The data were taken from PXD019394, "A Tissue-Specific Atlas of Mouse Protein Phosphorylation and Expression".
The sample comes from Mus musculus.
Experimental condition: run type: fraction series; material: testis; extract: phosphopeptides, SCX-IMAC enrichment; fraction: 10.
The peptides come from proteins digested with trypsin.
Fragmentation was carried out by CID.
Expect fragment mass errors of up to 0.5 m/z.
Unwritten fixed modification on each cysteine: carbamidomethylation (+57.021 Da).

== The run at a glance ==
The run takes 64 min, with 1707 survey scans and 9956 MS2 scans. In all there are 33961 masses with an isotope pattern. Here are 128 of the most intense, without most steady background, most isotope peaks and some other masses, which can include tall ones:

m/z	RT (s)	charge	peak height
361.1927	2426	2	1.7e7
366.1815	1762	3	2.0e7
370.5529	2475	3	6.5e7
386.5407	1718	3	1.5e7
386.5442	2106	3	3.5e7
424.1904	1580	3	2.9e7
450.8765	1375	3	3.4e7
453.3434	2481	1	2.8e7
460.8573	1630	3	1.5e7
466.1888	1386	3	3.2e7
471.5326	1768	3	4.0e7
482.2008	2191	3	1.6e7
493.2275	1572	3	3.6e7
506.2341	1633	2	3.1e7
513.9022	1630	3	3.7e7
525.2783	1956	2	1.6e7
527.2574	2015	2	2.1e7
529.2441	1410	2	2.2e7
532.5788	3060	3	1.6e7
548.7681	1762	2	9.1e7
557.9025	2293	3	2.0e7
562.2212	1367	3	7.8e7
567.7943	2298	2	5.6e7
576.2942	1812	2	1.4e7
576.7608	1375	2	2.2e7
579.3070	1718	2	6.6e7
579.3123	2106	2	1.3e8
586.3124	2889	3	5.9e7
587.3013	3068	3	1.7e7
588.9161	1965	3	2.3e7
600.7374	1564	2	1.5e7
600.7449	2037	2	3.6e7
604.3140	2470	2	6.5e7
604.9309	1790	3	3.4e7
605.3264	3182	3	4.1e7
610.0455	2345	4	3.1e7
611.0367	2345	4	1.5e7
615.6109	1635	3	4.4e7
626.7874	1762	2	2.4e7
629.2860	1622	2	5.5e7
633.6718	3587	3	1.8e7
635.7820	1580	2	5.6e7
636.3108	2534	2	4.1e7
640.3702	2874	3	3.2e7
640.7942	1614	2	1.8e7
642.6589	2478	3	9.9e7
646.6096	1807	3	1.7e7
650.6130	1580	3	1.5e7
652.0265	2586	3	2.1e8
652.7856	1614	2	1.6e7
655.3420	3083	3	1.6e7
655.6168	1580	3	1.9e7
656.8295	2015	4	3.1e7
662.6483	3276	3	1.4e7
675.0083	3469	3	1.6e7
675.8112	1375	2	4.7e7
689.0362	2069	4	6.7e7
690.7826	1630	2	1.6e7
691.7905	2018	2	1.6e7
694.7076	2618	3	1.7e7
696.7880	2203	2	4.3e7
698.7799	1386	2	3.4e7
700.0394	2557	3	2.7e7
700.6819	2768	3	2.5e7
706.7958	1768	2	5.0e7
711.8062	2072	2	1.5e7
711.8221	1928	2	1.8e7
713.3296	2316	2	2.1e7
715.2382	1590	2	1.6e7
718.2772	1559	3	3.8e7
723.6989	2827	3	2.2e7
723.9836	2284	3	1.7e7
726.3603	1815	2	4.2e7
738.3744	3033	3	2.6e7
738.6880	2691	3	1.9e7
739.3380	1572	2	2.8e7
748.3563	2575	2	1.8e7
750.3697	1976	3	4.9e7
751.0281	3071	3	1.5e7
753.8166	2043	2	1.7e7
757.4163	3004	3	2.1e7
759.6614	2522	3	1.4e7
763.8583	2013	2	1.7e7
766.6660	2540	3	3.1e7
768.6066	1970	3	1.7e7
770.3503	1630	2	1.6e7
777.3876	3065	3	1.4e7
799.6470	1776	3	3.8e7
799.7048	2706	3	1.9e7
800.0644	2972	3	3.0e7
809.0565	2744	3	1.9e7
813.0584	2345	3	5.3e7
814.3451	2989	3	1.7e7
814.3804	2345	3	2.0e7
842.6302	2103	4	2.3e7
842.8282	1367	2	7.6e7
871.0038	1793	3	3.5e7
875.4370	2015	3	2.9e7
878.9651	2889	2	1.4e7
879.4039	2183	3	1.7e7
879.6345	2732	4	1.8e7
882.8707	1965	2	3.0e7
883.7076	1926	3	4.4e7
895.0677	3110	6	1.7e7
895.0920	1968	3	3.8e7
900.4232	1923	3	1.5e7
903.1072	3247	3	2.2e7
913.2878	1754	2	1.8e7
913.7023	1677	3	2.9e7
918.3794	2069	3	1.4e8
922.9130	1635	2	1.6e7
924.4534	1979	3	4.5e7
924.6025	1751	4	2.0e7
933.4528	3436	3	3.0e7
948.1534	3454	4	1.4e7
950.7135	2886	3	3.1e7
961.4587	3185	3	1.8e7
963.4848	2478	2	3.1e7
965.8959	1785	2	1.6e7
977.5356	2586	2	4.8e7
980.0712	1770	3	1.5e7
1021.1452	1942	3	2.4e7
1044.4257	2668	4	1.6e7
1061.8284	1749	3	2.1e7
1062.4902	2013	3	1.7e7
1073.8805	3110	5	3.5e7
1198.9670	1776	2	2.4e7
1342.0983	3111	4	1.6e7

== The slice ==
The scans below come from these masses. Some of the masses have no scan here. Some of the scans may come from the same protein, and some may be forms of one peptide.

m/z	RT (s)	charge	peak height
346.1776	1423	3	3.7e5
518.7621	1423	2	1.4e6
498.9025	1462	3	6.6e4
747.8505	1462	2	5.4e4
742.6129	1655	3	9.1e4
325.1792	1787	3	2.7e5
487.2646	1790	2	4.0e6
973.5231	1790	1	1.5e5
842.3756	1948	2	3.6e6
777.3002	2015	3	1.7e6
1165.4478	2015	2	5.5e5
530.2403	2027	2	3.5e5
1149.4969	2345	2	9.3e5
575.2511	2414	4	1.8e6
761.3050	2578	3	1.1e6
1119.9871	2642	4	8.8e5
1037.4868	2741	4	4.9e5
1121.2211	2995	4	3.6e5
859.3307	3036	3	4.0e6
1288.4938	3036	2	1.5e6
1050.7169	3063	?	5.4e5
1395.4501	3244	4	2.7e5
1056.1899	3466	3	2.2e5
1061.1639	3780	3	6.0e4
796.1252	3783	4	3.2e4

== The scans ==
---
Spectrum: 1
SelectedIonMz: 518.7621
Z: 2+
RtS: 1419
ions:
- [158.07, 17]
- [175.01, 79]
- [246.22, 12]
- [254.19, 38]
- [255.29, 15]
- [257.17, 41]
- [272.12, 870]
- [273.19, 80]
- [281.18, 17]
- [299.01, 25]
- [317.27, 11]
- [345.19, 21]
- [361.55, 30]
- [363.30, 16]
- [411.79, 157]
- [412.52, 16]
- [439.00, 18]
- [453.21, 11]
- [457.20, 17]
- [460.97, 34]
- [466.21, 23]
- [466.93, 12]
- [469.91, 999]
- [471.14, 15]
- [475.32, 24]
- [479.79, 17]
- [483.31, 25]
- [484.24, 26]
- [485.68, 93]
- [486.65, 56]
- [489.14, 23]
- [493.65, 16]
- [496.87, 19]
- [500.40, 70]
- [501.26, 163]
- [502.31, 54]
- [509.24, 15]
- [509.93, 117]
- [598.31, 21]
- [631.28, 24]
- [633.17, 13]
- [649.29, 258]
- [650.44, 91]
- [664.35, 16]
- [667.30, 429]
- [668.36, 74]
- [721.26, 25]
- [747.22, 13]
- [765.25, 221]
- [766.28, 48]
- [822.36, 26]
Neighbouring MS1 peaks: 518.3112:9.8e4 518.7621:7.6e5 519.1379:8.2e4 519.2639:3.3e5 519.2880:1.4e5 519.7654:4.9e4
First choice: TLTGPKS[Phospho]PR (almost certain, 99%)
Marked peaks: 175.01 [y1+ +R], 272.12 [y2+ +P], 721.26 [y6+], 822.36 [y7+ +T], 411.79 [y7++], 598.31 [b6+], 765.25 [b7+ +S[Phospho]], 667.30 [b7-H3PO4+], 345.19 [a4+], 469.91 [prec-H3PO4++], 509.93 [prec-H2O++], 668.36 [b7-H3PO4+ isotope], 766.28 [b7+ isotope]

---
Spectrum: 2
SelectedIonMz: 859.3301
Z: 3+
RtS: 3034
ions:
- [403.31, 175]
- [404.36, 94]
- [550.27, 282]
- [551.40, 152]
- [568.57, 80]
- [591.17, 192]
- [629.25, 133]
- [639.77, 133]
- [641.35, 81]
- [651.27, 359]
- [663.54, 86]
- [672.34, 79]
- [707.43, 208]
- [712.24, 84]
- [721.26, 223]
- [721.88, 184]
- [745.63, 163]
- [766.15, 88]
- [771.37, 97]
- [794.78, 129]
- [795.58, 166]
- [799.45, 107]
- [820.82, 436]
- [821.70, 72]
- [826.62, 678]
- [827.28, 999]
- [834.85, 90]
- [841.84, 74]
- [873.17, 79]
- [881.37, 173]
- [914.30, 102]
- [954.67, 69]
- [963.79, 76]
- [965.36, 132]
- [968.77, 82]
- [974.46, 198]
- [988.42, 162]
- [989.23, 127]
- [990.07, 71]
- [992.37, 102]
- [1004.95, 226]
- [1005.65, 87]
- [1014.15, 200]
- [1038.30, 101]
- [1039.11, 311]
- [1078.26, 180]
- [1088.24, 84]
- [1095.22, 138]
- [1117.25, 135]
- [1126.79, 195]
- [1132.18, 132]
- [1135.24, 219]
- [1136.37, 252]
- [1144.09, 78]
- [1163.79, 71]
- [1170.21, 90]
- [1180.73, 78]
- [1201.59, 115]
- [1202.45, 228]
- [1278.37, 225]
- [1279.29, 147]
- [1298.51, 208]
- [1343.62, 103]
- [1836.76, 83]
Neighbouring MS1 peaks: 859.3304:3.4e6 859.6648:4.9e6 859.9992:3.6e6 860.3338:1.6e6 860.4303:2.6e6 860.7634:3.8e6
First choice: AKNWEDEDFYDS[Phospho]DDDTFLDR (almost certain, 99%)
Marked peaks: 403.31 [y3+ +LDR], 550.27 [y4+ +F], 651.27 [y5+ +T], 881.37 [y7+ +DD], 1278.37 [y10+ +DS[Phospho]D], 639.77 [y10++], 721.26 [y11++ +Y], 794.78 [y12++ +F], 974.46 [y15++ +DED], 1039.11 [y16++ +E], 1132.18 [y17++ +W], 629.25 [b5+], 873.17 [b7+ +DE], 988.42 [b8+ +D], 1298.51 [b10+ +FY], 707.43 [b11++ +D], 963.79 [b15++], 1014.15 [b16++ +T], 1144.09 [b18++ +FL], 1201.59 [b19++ +D], 672.34 [y11-H3PO4++], 712.24 [y11-H2O++], 799.45 [b13-H3PO4++], 914.30 [b15-H3PO4++], 1004.95 [b16-H2O++], 1095.22 [b18-H3PO4++], 826.62 [prec-H3PO4+++], 989.23 [b8+ isotope], 1279.29 [y10+ isotope]

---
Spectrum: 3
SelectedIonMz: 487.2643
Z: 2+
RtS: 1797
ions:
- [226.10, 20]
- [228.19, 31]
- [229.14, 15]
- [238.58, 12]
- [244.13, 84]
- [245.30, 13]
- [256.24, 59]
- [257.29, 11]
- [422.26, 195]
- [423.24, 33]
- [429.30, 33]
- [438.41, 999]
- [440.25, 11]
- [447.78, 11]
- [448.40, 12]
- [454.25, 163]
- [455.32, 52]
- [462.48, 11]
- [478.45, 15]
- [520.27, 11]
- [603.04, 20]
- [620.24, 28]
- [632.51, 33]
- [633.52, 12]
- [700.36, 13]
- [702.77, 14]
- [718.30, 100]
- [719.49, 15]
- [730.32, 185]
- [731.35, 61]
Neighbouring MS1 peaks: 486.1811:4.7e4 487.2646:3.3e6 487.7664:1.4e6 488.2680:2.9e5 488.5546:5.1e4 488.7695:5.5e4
First choice: RVPS[Phospho]PLPK (almost certain, 99%)
Marked peaks: 244.13 [y2+ +PK], 454.25 [y4+ +PL], 718.30 [y6+ +PS[Phospho]], 256.24 [b2+ +RV], 730.32 [b6+], 620.24 [y6-H3PO4+], 422.26 [b4-H3PO4+], 632.51 [b6-H3PO4+], 228.19 [a2+], 438.41 [prec-H3PO4++], 423.24 [b4-H3PO4+ isotope], 455.32 [y4+ isotope], 633.52 [b6-H3PO4+ isotope], 731.35 [b6+ isotope]

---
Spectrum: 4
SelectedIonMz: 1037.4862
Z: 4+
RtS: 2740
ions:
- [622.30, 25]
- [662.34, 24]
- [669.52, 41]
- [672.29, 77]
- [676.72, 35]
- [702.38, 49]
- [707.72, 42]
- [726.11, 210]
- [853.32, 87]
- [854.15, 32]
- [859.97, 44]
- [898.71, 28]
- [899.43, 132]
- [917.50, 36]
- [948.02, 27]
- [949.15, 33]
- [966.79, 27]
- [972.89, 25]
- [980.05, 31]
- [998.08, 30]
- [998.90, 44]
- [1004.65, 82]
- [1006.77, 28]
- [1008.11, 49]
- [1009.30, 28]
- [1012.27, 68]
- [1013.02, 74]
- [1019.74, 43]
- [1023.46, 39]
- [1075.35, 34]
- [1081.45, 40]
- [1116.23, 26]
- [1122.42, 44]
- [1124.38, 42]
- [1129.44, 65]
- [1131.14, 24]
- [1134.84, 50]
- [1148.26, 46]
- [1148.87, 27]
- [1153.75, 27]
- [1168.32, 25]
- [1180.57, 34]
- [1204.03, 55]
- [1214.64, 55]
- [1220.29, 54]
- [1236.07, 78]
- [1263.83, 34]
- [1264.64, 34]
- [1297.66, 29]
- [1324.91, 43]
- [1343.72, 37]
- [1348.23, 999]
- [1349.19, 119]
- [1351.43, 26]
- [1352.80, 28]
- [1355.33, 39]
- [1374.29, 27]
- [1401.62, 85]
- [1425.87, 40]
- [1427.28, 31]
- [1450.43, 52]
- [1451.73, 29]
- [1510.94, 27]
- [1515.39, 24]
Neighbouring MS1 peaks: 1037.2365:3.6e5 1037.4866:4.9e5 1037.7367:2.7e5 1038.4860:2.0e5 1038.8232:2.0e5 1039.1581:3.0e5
First choice: MREIFVSESSQGVPAVDQKPSS[Phospho]PPPAPCPSEIQMEPR as its M+2 isotope (more likely than not, 70%) or MREIFVSESSQGVPAVDQKPS[Phospho]SPPPAPCPSEIQMEPR as its M+2 isotope (less likely, 15%)
These differ only in where the modification sits.
Marked peaks (best match): 1343.72 [y11+], 853.32 [y15++], 1214.64 [y21++], 1348.23 [y24++ +PAV], 899.43 [y24+++], 726.11 [b13++], 1220.29 [b23-H3PO4++], 1352.80 [b26-H3PO4++], 1401.62 [b26++ or b27-H3PO4++]

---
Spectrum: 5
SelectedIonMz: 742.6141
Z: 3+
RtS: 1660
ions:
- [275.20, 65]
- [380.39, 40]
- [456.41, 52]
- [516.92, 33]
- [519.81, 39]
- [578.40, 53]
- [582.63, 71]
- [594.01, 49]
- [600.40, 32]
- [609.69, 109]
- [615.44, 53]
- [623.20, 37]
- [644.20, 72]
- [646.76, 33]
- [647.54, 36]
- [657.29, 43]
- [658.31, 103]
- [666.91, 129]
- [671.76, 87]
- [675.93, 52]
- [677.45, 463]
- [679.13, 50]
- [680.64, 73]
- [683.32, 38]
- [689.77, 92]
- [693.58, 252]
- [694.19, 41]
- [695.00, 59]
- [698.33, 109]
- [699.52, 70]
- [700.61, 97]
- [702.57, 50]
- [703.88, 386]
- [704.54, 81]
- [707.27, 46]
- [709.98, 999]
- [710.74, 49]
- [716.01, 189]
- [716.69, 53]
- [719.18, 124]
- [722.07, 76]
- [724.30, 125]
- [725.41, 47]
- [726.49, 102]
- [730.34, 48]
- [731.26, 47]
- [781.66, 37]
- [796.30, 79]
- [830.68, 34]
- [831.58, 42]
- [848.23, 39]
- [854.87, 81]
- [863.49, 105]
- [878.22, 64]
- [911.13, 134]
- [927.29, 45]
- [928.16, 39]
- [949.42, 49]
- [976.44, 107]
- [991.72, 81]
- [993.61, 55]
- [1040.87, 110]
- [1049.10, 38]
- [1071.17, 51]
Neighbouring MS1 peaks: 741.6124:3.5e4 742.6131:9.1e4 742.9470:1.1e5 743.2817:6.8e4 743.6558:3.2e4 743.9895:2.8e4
First choice: KSLDSDES[Phospho]EDEDDDYQQK (about even, 55%) or KSLDS[Phospho]DESEDEDDDYQQK (less likely, 25%) or KS[Phospho]LDSDESEDEDDDYQQK (less likely, 15%)
These differ only in where the modification sits.
Marked peaks (best match): 275.20 [y2+ +QK], 796.30 [y6+], 911.13 [y7+ +D], 578.40 [y9++ +DE], 726.49 [y11++ +S[Phospho]E], 848.23 [y13++ +DE], 949.42 [y15++ +DS], 658.31 [b11++], 716.01 [b12++ +D], 976.44 [b16++], 677.45 [y11-H3PO4++], 609.69 [b11-H3PO4++], 666.91 [b12-H3PO4++], 724.30 [b13-H3PO4++], 863.49 [b15-H3PO4++], 927.29 [b16-H3PO4++], 991.72 [b17-H3PO4++], 709.98 [prec-H3PO4+++]

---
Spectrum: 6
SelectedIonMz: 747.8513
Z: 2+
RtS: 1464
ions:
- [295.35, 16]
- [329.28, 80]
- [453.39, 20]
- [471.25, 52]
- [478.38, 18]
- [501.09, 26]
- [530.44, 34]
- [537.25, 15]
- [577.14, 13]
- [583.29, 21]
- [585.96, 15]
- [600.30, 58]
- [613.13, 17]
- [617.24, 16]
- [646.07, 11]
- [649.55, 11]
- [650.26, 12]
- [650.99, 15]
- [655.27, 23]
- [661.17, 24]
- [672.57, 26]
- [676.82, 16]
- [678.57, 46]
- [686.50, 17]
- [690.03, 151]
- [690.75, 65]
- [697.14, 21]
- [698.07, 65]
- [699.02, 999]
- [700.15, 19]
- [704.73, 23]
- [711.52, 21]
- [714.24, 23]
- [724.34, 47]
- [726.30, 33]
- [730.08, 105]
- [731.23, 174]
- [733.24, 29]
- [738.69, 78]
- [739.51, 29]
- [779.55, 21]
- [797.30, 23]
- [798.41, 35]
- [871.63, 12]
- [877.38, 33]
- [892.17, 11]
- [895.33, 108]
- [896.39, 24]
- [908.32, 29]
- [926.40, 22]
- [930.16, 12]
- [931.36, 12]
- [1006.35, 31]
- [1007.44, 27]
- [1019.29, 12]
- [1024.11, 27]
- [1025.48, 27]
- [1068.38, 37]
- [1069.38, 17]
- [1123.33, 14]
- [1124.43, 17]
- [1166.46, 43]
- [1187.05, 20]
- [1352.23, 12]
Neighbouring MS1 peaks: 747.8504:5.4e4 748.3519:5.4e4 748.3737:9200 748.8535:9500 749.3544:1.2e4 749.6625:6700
First choice: SVGKVEPSSQS[Phospho]PGR (highly likely, 90%) or SVGKVEPSS[Phospho]QSPGR (less likely, 5%)
These differ only in where the modification sits.
Marked peaks (best match): 329.28 [y3+ +PGR], 798.41 [y7+], 895.33 [y8+ +P], 471.25 [b5+], 600.30 [b6+ +E], 1166.46 [b11+], 797.30 [y8-H3PO4+], 877.38 [y8-H2O+], 926.40 [y9-H3PO4+], 1006.35 [y9-H2O+], 1025.48 [y10-H3PO4+], 453.39 [b5-H2O+], 583.29 [b6-NH3+], 1068.38 [b11-H3PO4+], 699.02 [prec-H3PO4++], 896.39 [y8+ isotope], 1069.38 [b11-H3PO4+ isotope]

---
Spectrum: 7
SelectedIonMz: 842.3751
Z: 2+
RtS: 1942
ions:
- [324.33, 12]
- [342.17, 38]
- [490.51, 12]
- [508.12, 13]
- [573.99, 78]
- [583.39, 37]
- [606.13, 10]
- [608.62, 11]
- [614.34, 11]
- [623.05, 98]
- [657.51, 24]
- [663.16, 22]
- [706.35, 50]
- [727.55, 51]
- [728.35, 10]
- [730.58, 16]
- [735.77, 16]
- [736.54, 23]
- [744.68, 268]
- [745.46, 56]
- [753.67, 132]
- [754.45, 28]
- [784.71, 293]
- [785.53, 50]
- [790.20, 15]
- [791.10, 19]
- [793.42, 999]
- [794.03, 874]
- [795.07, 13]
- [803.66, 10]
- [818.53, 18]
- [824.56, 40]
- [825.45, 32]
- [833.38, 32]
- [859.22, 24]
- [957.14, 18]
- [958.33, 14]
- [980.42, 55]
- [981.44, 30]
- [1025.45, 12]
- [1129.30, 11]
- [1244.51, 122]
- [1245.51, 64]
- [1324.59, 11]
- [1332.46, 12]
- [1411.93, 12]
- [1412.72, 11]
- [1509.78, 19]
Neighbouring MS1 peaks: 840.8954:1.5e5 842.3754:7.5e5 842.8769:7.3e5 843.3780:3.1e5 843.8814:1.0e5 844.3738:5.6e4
First choice: GSKS[Phospho]PS[Phospho]PRPNMPIR (more likely than not, 80%) or GS[Phospho]KSPS[Phospho]PRPNMPIR (less likely, 5%)
These differ only in where the modification sits.
Marked peaks (best match): 727.55 [y6+], 980.42 [y8+ +PR], 1244.51 [y10+ +PS[Phospho]], 623.05 [y10++], 657.51 [y11-H3PO4++], 342.17 [b4-H3PO4+], 606.13 [b6-H3PO4+], 859.22 [b8-H3PO4+], 793.42 [prec-H3PO4++], 833.38 [prec-H2O++], 728.35 [y6+ isotope], 981.44 [y8+ isotope], 1245.51 [y10+ isotope]

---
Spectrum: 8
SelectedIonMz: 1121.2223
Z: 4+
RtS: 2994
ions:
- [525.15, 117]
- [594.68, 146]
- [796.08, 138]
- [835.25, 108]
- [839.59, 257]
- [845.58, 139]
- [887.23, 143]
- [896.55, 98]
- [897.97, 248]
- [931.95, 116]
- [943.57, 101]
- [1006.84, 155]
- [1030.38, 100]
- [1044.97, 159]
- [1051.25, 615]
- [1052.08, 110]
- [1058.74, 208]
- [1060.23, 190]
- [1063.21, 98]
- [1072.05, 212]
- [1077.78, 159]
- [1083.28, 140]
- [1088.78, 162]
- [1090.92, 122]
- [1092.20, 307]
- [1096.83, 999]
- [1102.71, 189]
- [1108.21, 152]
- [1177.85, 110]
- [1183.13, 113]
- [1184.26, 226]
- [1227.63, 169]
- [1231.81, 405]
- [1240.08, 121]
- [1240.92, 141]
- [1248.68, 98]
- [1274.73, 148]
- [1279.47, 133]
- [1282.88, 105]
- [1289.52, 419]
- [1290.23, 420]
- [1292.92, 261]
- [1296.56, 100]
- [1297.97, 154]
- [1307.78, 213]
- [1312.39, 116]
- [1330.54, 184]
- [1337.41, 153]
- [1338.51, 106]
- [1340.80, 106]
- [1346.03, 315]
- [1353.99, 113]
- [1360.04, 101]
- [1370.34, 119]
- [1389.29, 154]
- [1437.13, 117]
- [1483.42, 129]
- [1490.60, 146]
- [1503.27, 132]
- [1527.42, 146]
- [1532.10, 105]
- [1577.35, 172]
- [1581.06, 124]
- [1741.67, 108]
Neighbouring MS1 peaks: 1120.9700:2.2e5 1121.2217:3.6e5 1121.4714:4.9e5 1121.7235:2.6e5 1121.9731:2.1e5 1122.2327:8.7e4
First choice: SSISSVLKDPDSNPYSLLDNTESDQTADTDAS[Phospho]ESHHS[Phospho]TNR as its M+1 isotope (less likely, 10%) or SSISSVLKDPDSNPYSLLDNTESDQTADTDAS[Phospho]ES[Phospho]HHSTNR as its M+1 isotope (less likely, 10%) or SSISSVLKDPDSNPYSLLDNTESDQTADTDASES[Phospho]HHS[Phospho]TNR as its M+1 isotope (less likely, 10%) or SSISSVLKDPDSNPYSLLDNTES[Phospho]DQTADTDASESHHS[Phospho]TNR as its M+1 isotope (less likely, 5%)
These differ only in where the modification sits.
Marked peaks (best match): 1231.81 [y21++], 1289.52 [y22++ +D], 1346.03 [y23++ +L], 897.97 [y23+++], 1051.25 [y27+++], 1307.78 [y34+++], 1340.80 [y35+++ +V], 1330.54 [b13+], 796.08 [b15++ +PY], 839.59 [b16++ +S], 1490.60 [b28++], 1030.38 [y8-NH3+], 1483.42 [y12-H2O+], 1527.42 [y27-H3PO4++ or y26++], 1096.83 [prec-H3PO4++++]

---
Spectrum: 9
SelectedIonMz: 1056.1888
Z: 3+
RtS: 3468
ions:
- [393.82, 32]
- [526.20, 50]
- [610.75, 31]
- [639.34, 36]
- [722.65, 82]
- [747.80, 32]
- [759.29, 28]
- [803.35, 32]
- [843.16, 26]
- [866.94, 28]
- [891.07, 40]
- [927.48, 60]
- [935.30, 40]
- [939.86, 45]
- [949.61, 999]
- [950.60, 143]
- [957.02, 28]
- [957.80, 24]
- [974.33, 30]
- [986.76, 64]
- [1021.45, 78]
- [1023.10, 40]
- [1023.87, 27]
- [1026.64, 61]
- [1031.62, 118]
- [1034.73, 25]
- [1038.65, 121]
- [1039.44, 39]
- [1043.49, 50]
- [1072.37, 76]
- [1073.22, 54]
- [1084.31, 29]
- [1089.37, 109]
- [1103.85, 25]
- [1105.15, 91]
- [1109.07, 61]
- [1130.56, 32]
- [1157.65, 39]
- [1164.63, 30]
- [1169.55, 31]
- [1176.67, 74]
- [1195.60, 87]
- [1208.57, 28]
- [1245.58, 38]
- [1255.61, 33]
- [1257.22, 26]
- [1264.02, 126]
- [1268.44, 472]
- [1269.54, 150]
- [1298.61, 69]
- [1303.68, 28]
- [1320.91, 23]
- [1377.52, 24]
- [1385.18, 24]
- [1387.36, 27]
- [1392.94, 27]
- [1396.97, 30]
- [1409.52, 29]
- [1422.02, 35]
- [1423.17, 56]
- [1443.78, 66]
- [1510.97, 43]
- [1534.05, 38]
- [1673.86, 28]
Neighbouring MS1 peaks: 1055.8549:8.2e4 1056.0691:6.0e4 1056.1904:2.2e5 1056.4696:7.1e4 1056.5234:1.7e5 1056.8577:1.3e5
First choice: DRAEWADIDPVPQNDGPNPVVQIIYSEK as its M+1 isotope (highly likely, 90%)
Marked peaks: 526.20 [y4+], 639.34 [y5+ +I], 1443.78 [y13+], 722.65 [y13++], 949.61 [y17++], 1105.15 [y20++ +DPV], 1072.37 [b9+], 1169.55 [b10+ +P], 1268.44 [b11+ +V], 1264.02 [b23++], 1157.65 [y10-H2O+], 1038.65 [y19-H2O++], 1073.22 [b9+ isotope], 1269.54 [b11+ isotope]

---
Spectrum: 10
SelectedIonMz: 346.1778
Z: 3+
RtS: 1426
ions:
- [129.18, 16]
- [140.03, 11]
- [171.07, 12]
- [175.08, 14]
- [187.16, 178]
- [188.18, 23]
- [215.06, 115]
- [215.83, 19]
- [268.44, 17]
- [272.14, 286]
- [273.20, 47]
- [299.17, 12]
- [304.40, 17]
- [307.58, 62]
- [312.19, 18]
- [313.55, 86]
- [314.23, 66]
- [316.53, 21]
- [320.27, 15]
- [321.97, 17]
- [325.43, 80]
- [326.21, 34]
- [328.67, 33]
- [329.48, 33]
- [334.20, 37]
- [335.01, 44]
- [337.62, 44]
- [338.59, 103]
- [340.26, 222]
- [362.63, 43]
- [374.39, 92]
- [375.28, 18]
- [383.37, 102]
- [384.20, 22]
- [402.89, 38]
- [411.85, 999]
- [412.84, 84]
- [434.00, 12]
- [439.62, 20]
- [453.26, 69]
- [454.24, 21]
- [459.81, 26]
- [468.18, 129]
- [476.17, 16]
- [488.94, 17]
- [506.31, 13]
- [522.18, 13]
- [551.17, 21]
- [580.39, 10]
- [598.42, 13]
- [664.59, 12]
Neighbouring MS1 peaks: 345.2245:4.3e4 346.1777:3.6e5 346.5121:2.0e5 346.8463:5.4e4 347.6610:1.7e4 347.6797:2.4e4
First choice: TLTGPKS[Phospho]PR (almost certain, 99%)
Marked peaks: 272.14 [y2+ +PR], 411.85 [y7++], 468.18 [y8++ +L], 215.06 [b2+ +TL], 383.37 [b7++], 362.63 [y7-H3PO4++], 334.20 [b7-H3PO4++], 374.39 [b7-H2O++], 187.16 [a2+ or b4++], 313.55 [prec-H3PO4+++], 340.26 [prec-H2O+++]

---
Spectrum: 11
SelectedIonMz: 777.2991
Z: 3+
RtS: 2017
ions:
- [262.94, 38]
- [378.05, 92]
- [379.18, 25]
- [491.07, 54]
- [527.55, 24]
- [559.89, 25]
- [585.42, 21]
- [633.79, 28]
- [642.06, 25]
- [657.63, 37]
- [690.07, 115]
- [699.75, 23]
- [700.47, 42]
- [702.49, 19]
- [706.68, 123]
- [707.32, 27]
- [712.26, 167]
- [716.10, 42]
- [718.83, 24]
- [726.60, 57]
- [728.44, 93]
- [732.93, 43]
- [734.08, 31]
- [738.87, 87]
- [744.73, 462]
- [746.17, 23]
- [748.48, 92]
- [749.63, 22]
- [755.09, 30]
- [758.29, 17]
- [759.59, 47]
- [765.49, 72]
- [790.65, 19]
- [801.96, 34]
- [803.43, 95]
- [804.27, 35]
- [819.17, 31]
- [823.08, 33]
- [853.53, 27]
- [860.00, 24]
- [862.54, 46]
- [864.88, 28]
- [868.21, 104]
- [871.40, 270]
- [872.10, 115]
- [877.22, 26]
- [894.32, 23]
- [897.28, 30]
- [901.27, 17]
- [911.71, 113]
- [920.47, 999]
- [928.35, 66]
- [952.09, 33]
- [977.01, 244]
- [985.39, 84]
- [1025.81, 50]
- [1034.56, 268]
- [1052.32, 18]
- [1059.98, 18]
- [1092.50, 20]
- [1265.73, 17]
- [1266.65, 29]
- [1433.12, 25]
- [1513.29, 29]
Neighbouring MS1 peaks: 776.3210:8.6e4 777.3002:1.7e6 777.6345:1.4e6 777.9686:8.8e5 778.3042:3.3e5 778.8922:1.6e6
First choice: DFDISEQNDS[Phospho]S[Phospho]DEEKQRK (almost certain, 98%)
Marked peaks: 1266.65 [y9+], 633.79 [y9++], 920.47 [y14++], 977.01 [y15++ +I], 1034.56 [y16++ +D], 690.07 [y16+++], 262.94 [b2+ +DF], 378.05 [b3+ +D], 491.07 [b4+ +I], 707.32 [b6+ +SE], 1513.29 [b12+], 803.43 [y12-H2O++], 871.40 [y14-H3PO4++], 985.39 [y16-H3PO4++], 706.68 [y17-H3PO4+++], 901.27 [b15-H3PO4++], 748.48 [y11++ or b12-H2O++], 868.21 [y13-H2O++ or y13-NH3++], 911.71 [y14-H2O++ or y14-NH3++], 744.73 [prec-H3PO4+++], 379.18 [b3+ isotope]

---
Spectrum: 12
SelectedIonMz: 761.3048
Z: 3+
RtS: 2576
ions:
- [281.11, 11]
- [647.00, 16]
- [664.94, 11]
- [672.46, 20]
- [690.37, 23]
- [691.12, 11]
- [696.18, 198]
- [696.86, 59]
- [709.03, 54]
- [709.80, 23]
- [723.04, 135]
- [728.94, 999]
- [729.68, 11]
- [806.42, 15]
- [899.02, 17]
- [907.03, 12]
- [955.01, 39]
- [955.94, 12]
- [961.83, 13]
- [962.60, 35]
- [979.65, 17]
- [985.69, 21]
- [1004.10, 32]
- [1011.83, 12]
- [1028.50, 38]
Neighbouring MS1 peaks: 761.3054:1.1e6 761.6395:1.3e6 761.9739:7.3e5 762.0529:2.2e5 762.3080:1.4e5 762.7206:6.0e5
First choice: unknown

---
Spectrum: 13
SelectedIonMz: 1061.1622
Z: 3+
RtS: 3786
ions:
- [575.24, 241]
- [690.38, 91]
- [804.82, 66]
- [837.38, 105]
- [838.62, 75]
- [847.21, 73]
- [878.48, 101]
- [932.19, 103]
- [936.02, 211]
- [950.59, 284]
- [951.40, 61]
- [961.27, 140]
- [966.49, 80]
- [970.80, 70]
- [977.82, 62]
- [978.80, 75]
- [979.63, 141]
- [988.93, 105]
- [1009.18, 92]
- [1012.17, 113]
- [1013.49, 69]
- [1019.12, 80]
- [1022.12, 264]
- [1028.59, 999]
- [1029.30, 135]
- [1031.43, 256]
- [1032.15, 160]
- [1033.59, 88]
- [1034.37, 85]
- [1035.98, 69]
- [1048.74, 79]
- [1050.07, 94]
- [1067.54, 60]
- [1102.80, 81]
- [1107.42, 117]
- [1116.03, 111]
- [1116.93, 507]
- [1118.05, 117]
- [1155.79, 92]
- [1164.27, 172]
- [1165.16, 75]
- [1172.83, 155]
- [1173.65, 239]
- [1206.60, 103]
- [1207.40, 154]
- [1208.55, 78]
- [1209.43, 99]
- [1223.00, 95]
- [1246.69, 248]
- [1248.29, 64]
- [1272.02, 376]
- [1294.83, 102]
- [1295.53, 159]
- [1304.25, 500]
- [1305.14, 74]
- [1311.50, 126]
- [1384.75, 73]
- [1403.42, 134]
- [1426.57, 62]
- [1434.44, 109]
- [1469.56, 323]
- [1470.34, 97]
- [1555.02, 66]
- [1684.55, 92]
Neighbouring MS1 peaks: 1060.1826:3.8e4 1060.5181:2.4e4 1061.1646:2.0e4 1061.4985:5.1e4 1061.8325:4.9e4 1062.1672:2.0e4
First choice: SVDHSIPRS[Phospho]PVELEEDFDVIFDPYAPK (highly likely, 90%)
Marked peaks: 575.24 [y5+], 690.38 [y6+ +D], 837.38 [y7+ +F], 1311.50 [y11+], 1426.57 [y12+ +D], 1684.55 [y14+ +EE], 1013.49 [y17++ +VEL], 1272.02 [y21++], 878.48 [b15++], 936.02 [b16++ +D], 1009.18 [b17++ +F], 1116.93 [b19++ +DV], 1172.83 [b20++ +I], 1246.69 [b21++ +F], 1304.25 [b22++ +D], 1434.44 [b24++ +PY], 1469.56 [b25++ +A], 804.82 [b14-H2O++], 1067.54 [b19-H3PO4++], 1107.42 [b19-H2O++], 1031.43 [y9-H2O+ or a9+], 1028.59 [prec-H3PO4+++]

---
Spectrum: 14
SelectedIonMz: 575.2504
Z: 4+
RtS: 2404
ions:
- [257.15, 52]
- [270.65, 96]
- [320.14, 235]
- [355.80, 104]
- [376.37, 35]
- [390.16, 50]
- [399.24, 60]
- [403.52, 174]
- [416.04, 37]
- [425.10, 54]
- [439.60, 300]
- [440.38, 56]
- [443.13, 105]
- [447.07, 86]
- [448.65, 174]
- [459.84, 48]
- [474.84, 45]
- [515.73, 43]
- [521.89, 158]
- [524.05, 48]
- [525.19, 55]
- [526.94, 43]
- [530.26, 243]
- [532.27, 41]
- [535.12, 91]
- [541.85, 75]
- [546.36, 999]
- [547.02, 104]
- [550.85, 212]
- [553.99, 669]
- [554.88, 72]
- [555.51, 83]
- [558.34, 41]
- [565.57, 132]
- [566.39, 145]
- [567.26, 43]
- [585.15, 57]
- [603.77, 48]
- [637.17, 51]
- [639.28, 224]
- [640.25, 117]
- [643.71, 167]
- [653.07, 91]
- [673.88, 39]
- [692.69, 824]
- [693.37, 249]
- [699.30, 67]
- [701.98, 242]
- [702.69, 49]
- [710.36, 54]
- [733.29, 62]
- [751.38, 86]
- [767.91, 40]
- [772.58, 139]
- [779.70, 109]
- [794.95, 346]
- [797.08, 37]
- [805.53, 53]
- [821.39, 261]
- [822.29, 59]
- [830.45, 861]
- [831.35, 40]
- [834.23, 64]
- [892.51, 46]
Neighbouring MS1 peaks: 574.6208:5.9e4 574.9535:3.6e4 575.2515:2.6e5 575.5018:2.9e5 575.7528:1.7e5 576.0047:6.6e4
First choice: HAFSPVASVESAS[Phospho]GETLHS[Phospho]PK (about even, 55%) or HAFSPVASVES[Phospho]ASGETLHS[Phospho]PK (less likely, 30%) or HAFSPVASVESASGET[Phospho]LHS[Phospho]PK (less likely, 10%)
These differ only in where the modification sits.
Marked peaks (best match): 637.17 [y11++], 701.98 [y12++ +E], 751.38 [y13++ +V], 794.95 [y14++ +S], 830.45 [y15++ +A], 553.99 [y15+++], 443.13 [b4+], 270.65 [b5++ +P], 639.28 [b6+ +V], 320.14 [b6++], 710.36 [b7+ +A], 355.80 [b7++], 448.65 [b9++ +SV], 692.69 [y12-H2O++], 821.39 [y15-H2O++], 530.26 [y14+++ or y4-H2O+], 550.85 [prec-H3PO4++++], 640.25 [b6+ isotope]

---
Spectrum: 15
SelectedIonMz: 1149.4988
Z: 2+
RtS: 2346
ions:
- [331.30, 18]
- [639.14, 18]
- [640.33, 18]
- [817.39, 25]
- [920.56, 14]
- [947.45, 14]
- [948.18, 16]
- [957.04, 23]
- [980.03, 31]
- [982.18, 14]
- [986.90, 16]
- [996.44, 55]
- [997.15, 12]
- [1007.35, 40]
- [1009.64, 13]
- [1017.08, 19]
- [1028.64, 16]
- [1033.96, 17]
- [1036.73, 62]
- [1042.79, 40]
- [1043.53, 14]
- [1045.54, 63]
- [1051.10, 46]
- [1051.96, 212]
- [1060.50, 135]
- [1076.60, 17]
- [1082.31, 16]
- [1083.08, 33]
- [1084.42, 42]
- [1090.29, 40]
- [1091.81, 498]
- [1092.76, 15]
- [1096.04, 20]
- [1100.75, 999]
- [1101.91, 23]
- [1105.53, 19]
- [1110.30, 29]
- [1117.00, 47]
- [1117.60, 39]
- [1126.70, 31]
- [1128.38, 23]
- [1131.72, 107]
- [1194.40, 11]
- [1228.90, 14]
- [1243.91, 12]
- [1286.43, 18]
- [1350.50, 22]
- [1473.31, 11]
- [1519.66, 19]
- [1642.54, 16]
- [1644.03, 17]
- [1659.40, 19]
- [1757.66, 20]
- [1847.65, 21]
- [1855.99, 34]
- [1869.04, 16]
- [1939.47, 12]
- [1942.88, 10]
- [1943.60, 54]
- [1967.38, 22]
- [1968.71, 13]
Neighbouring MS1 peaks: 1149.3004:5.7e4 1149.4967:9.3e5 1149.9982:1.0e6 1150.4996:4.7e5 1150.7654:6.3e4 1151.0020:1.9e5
First choice: HAFSPVAS[Phospho]VESASGETLHS[Phospho]PK (about even, 45%) or HAFSPVAS[Phospho]VESASGET[Phospho]LHSPK (less likely, 15%)
These differ only in where the modification sits.
Marked peaks (best match): 1855.99 [y17+], 1045.54 [y19++ +FS], 1350.50 [b13+], 1757.66 [y17-H3PO4+], 996.44 [y19-H3PO4++], 1007.35 [b10-H3PO4+], 1100.75 [prec-H3PO4++]

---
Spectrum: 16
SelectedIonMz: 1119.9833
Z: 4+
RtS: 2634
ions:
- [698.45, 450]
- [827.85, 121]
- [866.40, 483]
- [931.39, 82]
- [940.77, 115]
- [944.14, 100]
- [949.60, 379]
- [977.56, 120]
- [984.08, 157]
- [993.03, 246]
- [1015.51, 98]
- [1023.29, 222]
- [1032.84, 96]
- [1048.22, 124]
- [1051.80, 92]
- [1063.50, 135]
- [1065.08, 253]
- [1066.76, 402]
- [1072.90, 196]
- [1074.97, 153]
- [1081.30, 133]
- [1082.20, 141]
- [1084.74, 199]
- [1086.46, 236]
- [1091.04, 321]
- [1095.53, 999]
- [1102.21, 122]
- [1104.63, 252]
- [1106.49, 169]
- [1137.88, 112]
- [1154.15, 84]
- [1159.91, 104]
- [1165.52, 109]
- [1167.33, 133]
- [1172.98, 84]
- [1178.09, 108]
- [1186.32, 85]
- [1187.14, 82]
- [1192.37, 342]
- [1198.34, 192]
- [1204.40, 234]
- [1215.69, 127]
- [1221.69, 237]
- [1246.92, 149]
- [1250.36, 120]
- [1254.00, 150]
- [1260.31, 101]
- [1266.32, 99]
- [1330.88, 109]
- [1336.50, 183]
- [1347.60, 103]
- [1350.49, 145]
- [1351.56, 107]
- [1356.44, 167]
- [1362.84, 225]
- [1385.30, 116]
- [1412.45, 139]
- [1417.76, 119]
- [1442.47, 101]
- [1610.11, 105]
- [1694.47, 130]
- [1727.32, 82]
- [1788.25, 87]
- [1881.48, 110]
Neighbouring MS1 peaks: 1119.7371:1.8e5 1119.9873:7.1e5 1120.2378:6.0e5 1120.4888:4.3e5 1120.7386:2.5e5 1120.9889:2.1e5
First choice: SHS[Phospho]PTQNQSLEEHDQVSPSTCS[Phospho]PKMDEPNTTPAPPPFLK as its M+1 isotope (less likely, 15%) or SHS[Phospho]PTQNQSLEEHDQVS[Phospho]PSTCSPKMDEPNTTPAPPPFLK as its M+1 isotope (less likely, 10%) or SHSPTQNQSLEEHDQVS[Phospho]PSTCS[Phospho]PKMDEPNTTPAPPPFLK as its M+1 isotope (less likely, 10%) or S[Phospho]HS[Phospho]PTQNQSLEEHDQVSPSTCSPKMDEPNTTPAPPPFLK as its M+1 isotope (less likely, 5%)
These differ only in where the modification sits.
Marked peaks (best match): 698.45 [y6+], 866.40 [y8+ +PA], 1198.34 [y21++], 1246.92 [y22++ +P], 1106.49 [y29+++], 1172.98 [y31+++ +SL], 1347.60 [b23++], 1066.76 [b27+++], 944.14 [b17-H3PO4++], 1086.46 [b20-H3PO4++], 1362.84 [b24-H3PO4++], 1215.69 [b21++ or y32+++], 1095.53 [prec-H3PO4++++]

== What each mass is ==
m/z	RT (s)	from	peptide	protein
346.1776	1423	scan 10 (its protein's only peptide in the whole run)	TLTGPKS[Phospho]PR	Cep120 (rests on one peptide)
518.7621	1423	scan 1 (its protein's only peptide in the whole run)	TLTGPKS[Phospho]PR	Cep120 (rests on one peptide)
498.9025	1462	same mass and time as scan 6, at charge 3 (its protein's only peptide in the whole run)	SVGKVEPSSQS[Phospho]PGR (site uncertain)	Erc1 (rests on one peptide)
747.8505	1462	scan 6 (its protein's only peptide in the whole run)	SVGKVEPSSQS[Phospho]PGR (site uncertain)	Erc1 (rests on one peptide)
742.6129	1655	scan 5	KSLDSDES[Phospho]EDEDDDYQQK (site uncertain)	Pdap1
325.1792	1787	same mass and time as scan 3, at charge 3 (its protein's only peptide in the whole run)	RVPS[Phospho]PLPK	Ubac1 (rests on one peptide)
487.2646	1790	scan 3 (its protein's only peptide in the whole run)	RVPS[Phospho]PLPK	Ubac1 (rests on one peptide)
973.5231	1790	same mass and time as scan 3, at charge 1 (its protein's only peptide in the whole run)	RVPS[Phospho]PLPK	Ubac1 (rests on one peptide)
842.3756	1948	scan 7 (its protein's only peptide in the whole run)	GSKS[Phospho]PS[Phospho]PRPNMPIR (site uncertain)	Ythdc2 (rests on one peptide)
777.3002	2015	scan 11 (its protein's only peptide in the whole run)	DFDISEQNDS[Phospho]S[Phospho]DEEKQRK	Dnajc1 (rests on one peptide)
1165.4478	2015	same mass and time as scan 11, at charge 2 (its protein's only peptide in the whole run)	DFDISEQNDS[Phospho]S[Phospho]DEEKQRK	Dnajc1 (rests on one peptide)
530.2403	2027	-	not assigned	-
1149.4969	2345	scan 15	HAFSPVAS[Phospho]VESASGETLHS[Phospho]PK (only a guess)	Ahsg, if the peptide is right
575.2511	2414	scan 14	HAFSPVASVESAS[Phospho]GETLHS[Phospho]PK (site uncertain)	Ahsg
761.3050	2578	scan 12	not assigned	-
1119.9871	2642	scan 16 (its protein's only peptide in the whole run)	SHS[Phospho]PTQNQSLEEHDQVSPSTCS[Phospho]PKMDEPNTTPAPPPFLK as its M+1 isotope (only a guess)	Zmat1, if the peptide is right (rests on one peptide)
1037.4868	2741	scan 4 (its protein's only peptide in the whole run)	MREIFVSESSQGVPAVDQKPSS[Phospho]PPPAPCPSEIQMEPR as its M+2 isotope (site uncertain)	Cep120 (rests on one peptide)
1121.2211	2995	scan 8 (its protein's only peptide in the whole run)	SSISSVLKDPDSNPYSLLDNTESDQTADTDAS[Phospho]ESHHS[Phospho]TNR as its M+1 isotope (only a guess)	Fxr1, if the peptide is right (rests on one peptide)
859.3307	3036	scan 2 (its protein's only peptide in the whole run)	AKNWEDEDFYDS[Phospho]DDDTFLDR	Slc4a1ap (rests on one peptide)
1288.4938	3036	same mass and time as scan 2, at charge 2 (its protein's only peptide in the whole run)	AKNWEDEDFYDS[Phospho]DDDTFLDR	Slc4a1ap (rests on one peptide)
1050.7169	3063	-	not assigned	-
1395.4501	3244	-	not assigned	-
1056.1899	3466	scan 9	DRAEWADIDPVPQNDGPNPVVQIIYSEK as its M+1 isotope	Fnta
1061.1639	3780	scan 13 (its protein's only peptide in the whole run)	SVDHSIPRS[Phospho]PVELEEDFDVIFDPYAPK	Svil (rests on one peptide)
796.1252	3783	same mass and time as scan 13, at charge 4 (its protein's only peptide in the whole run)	SVDHSIPRS[Phospho]PVELEEDFDVIFDPYAPK	Svil (rests on one peptide)

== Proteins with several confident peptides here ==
- Scans 1, 4 and 10: 2 peptides of Centrosomal protein of 120 kDa (Cep120, Q7TSG1). These scans cover residues 374-382 and 613-649 of its 988 residues.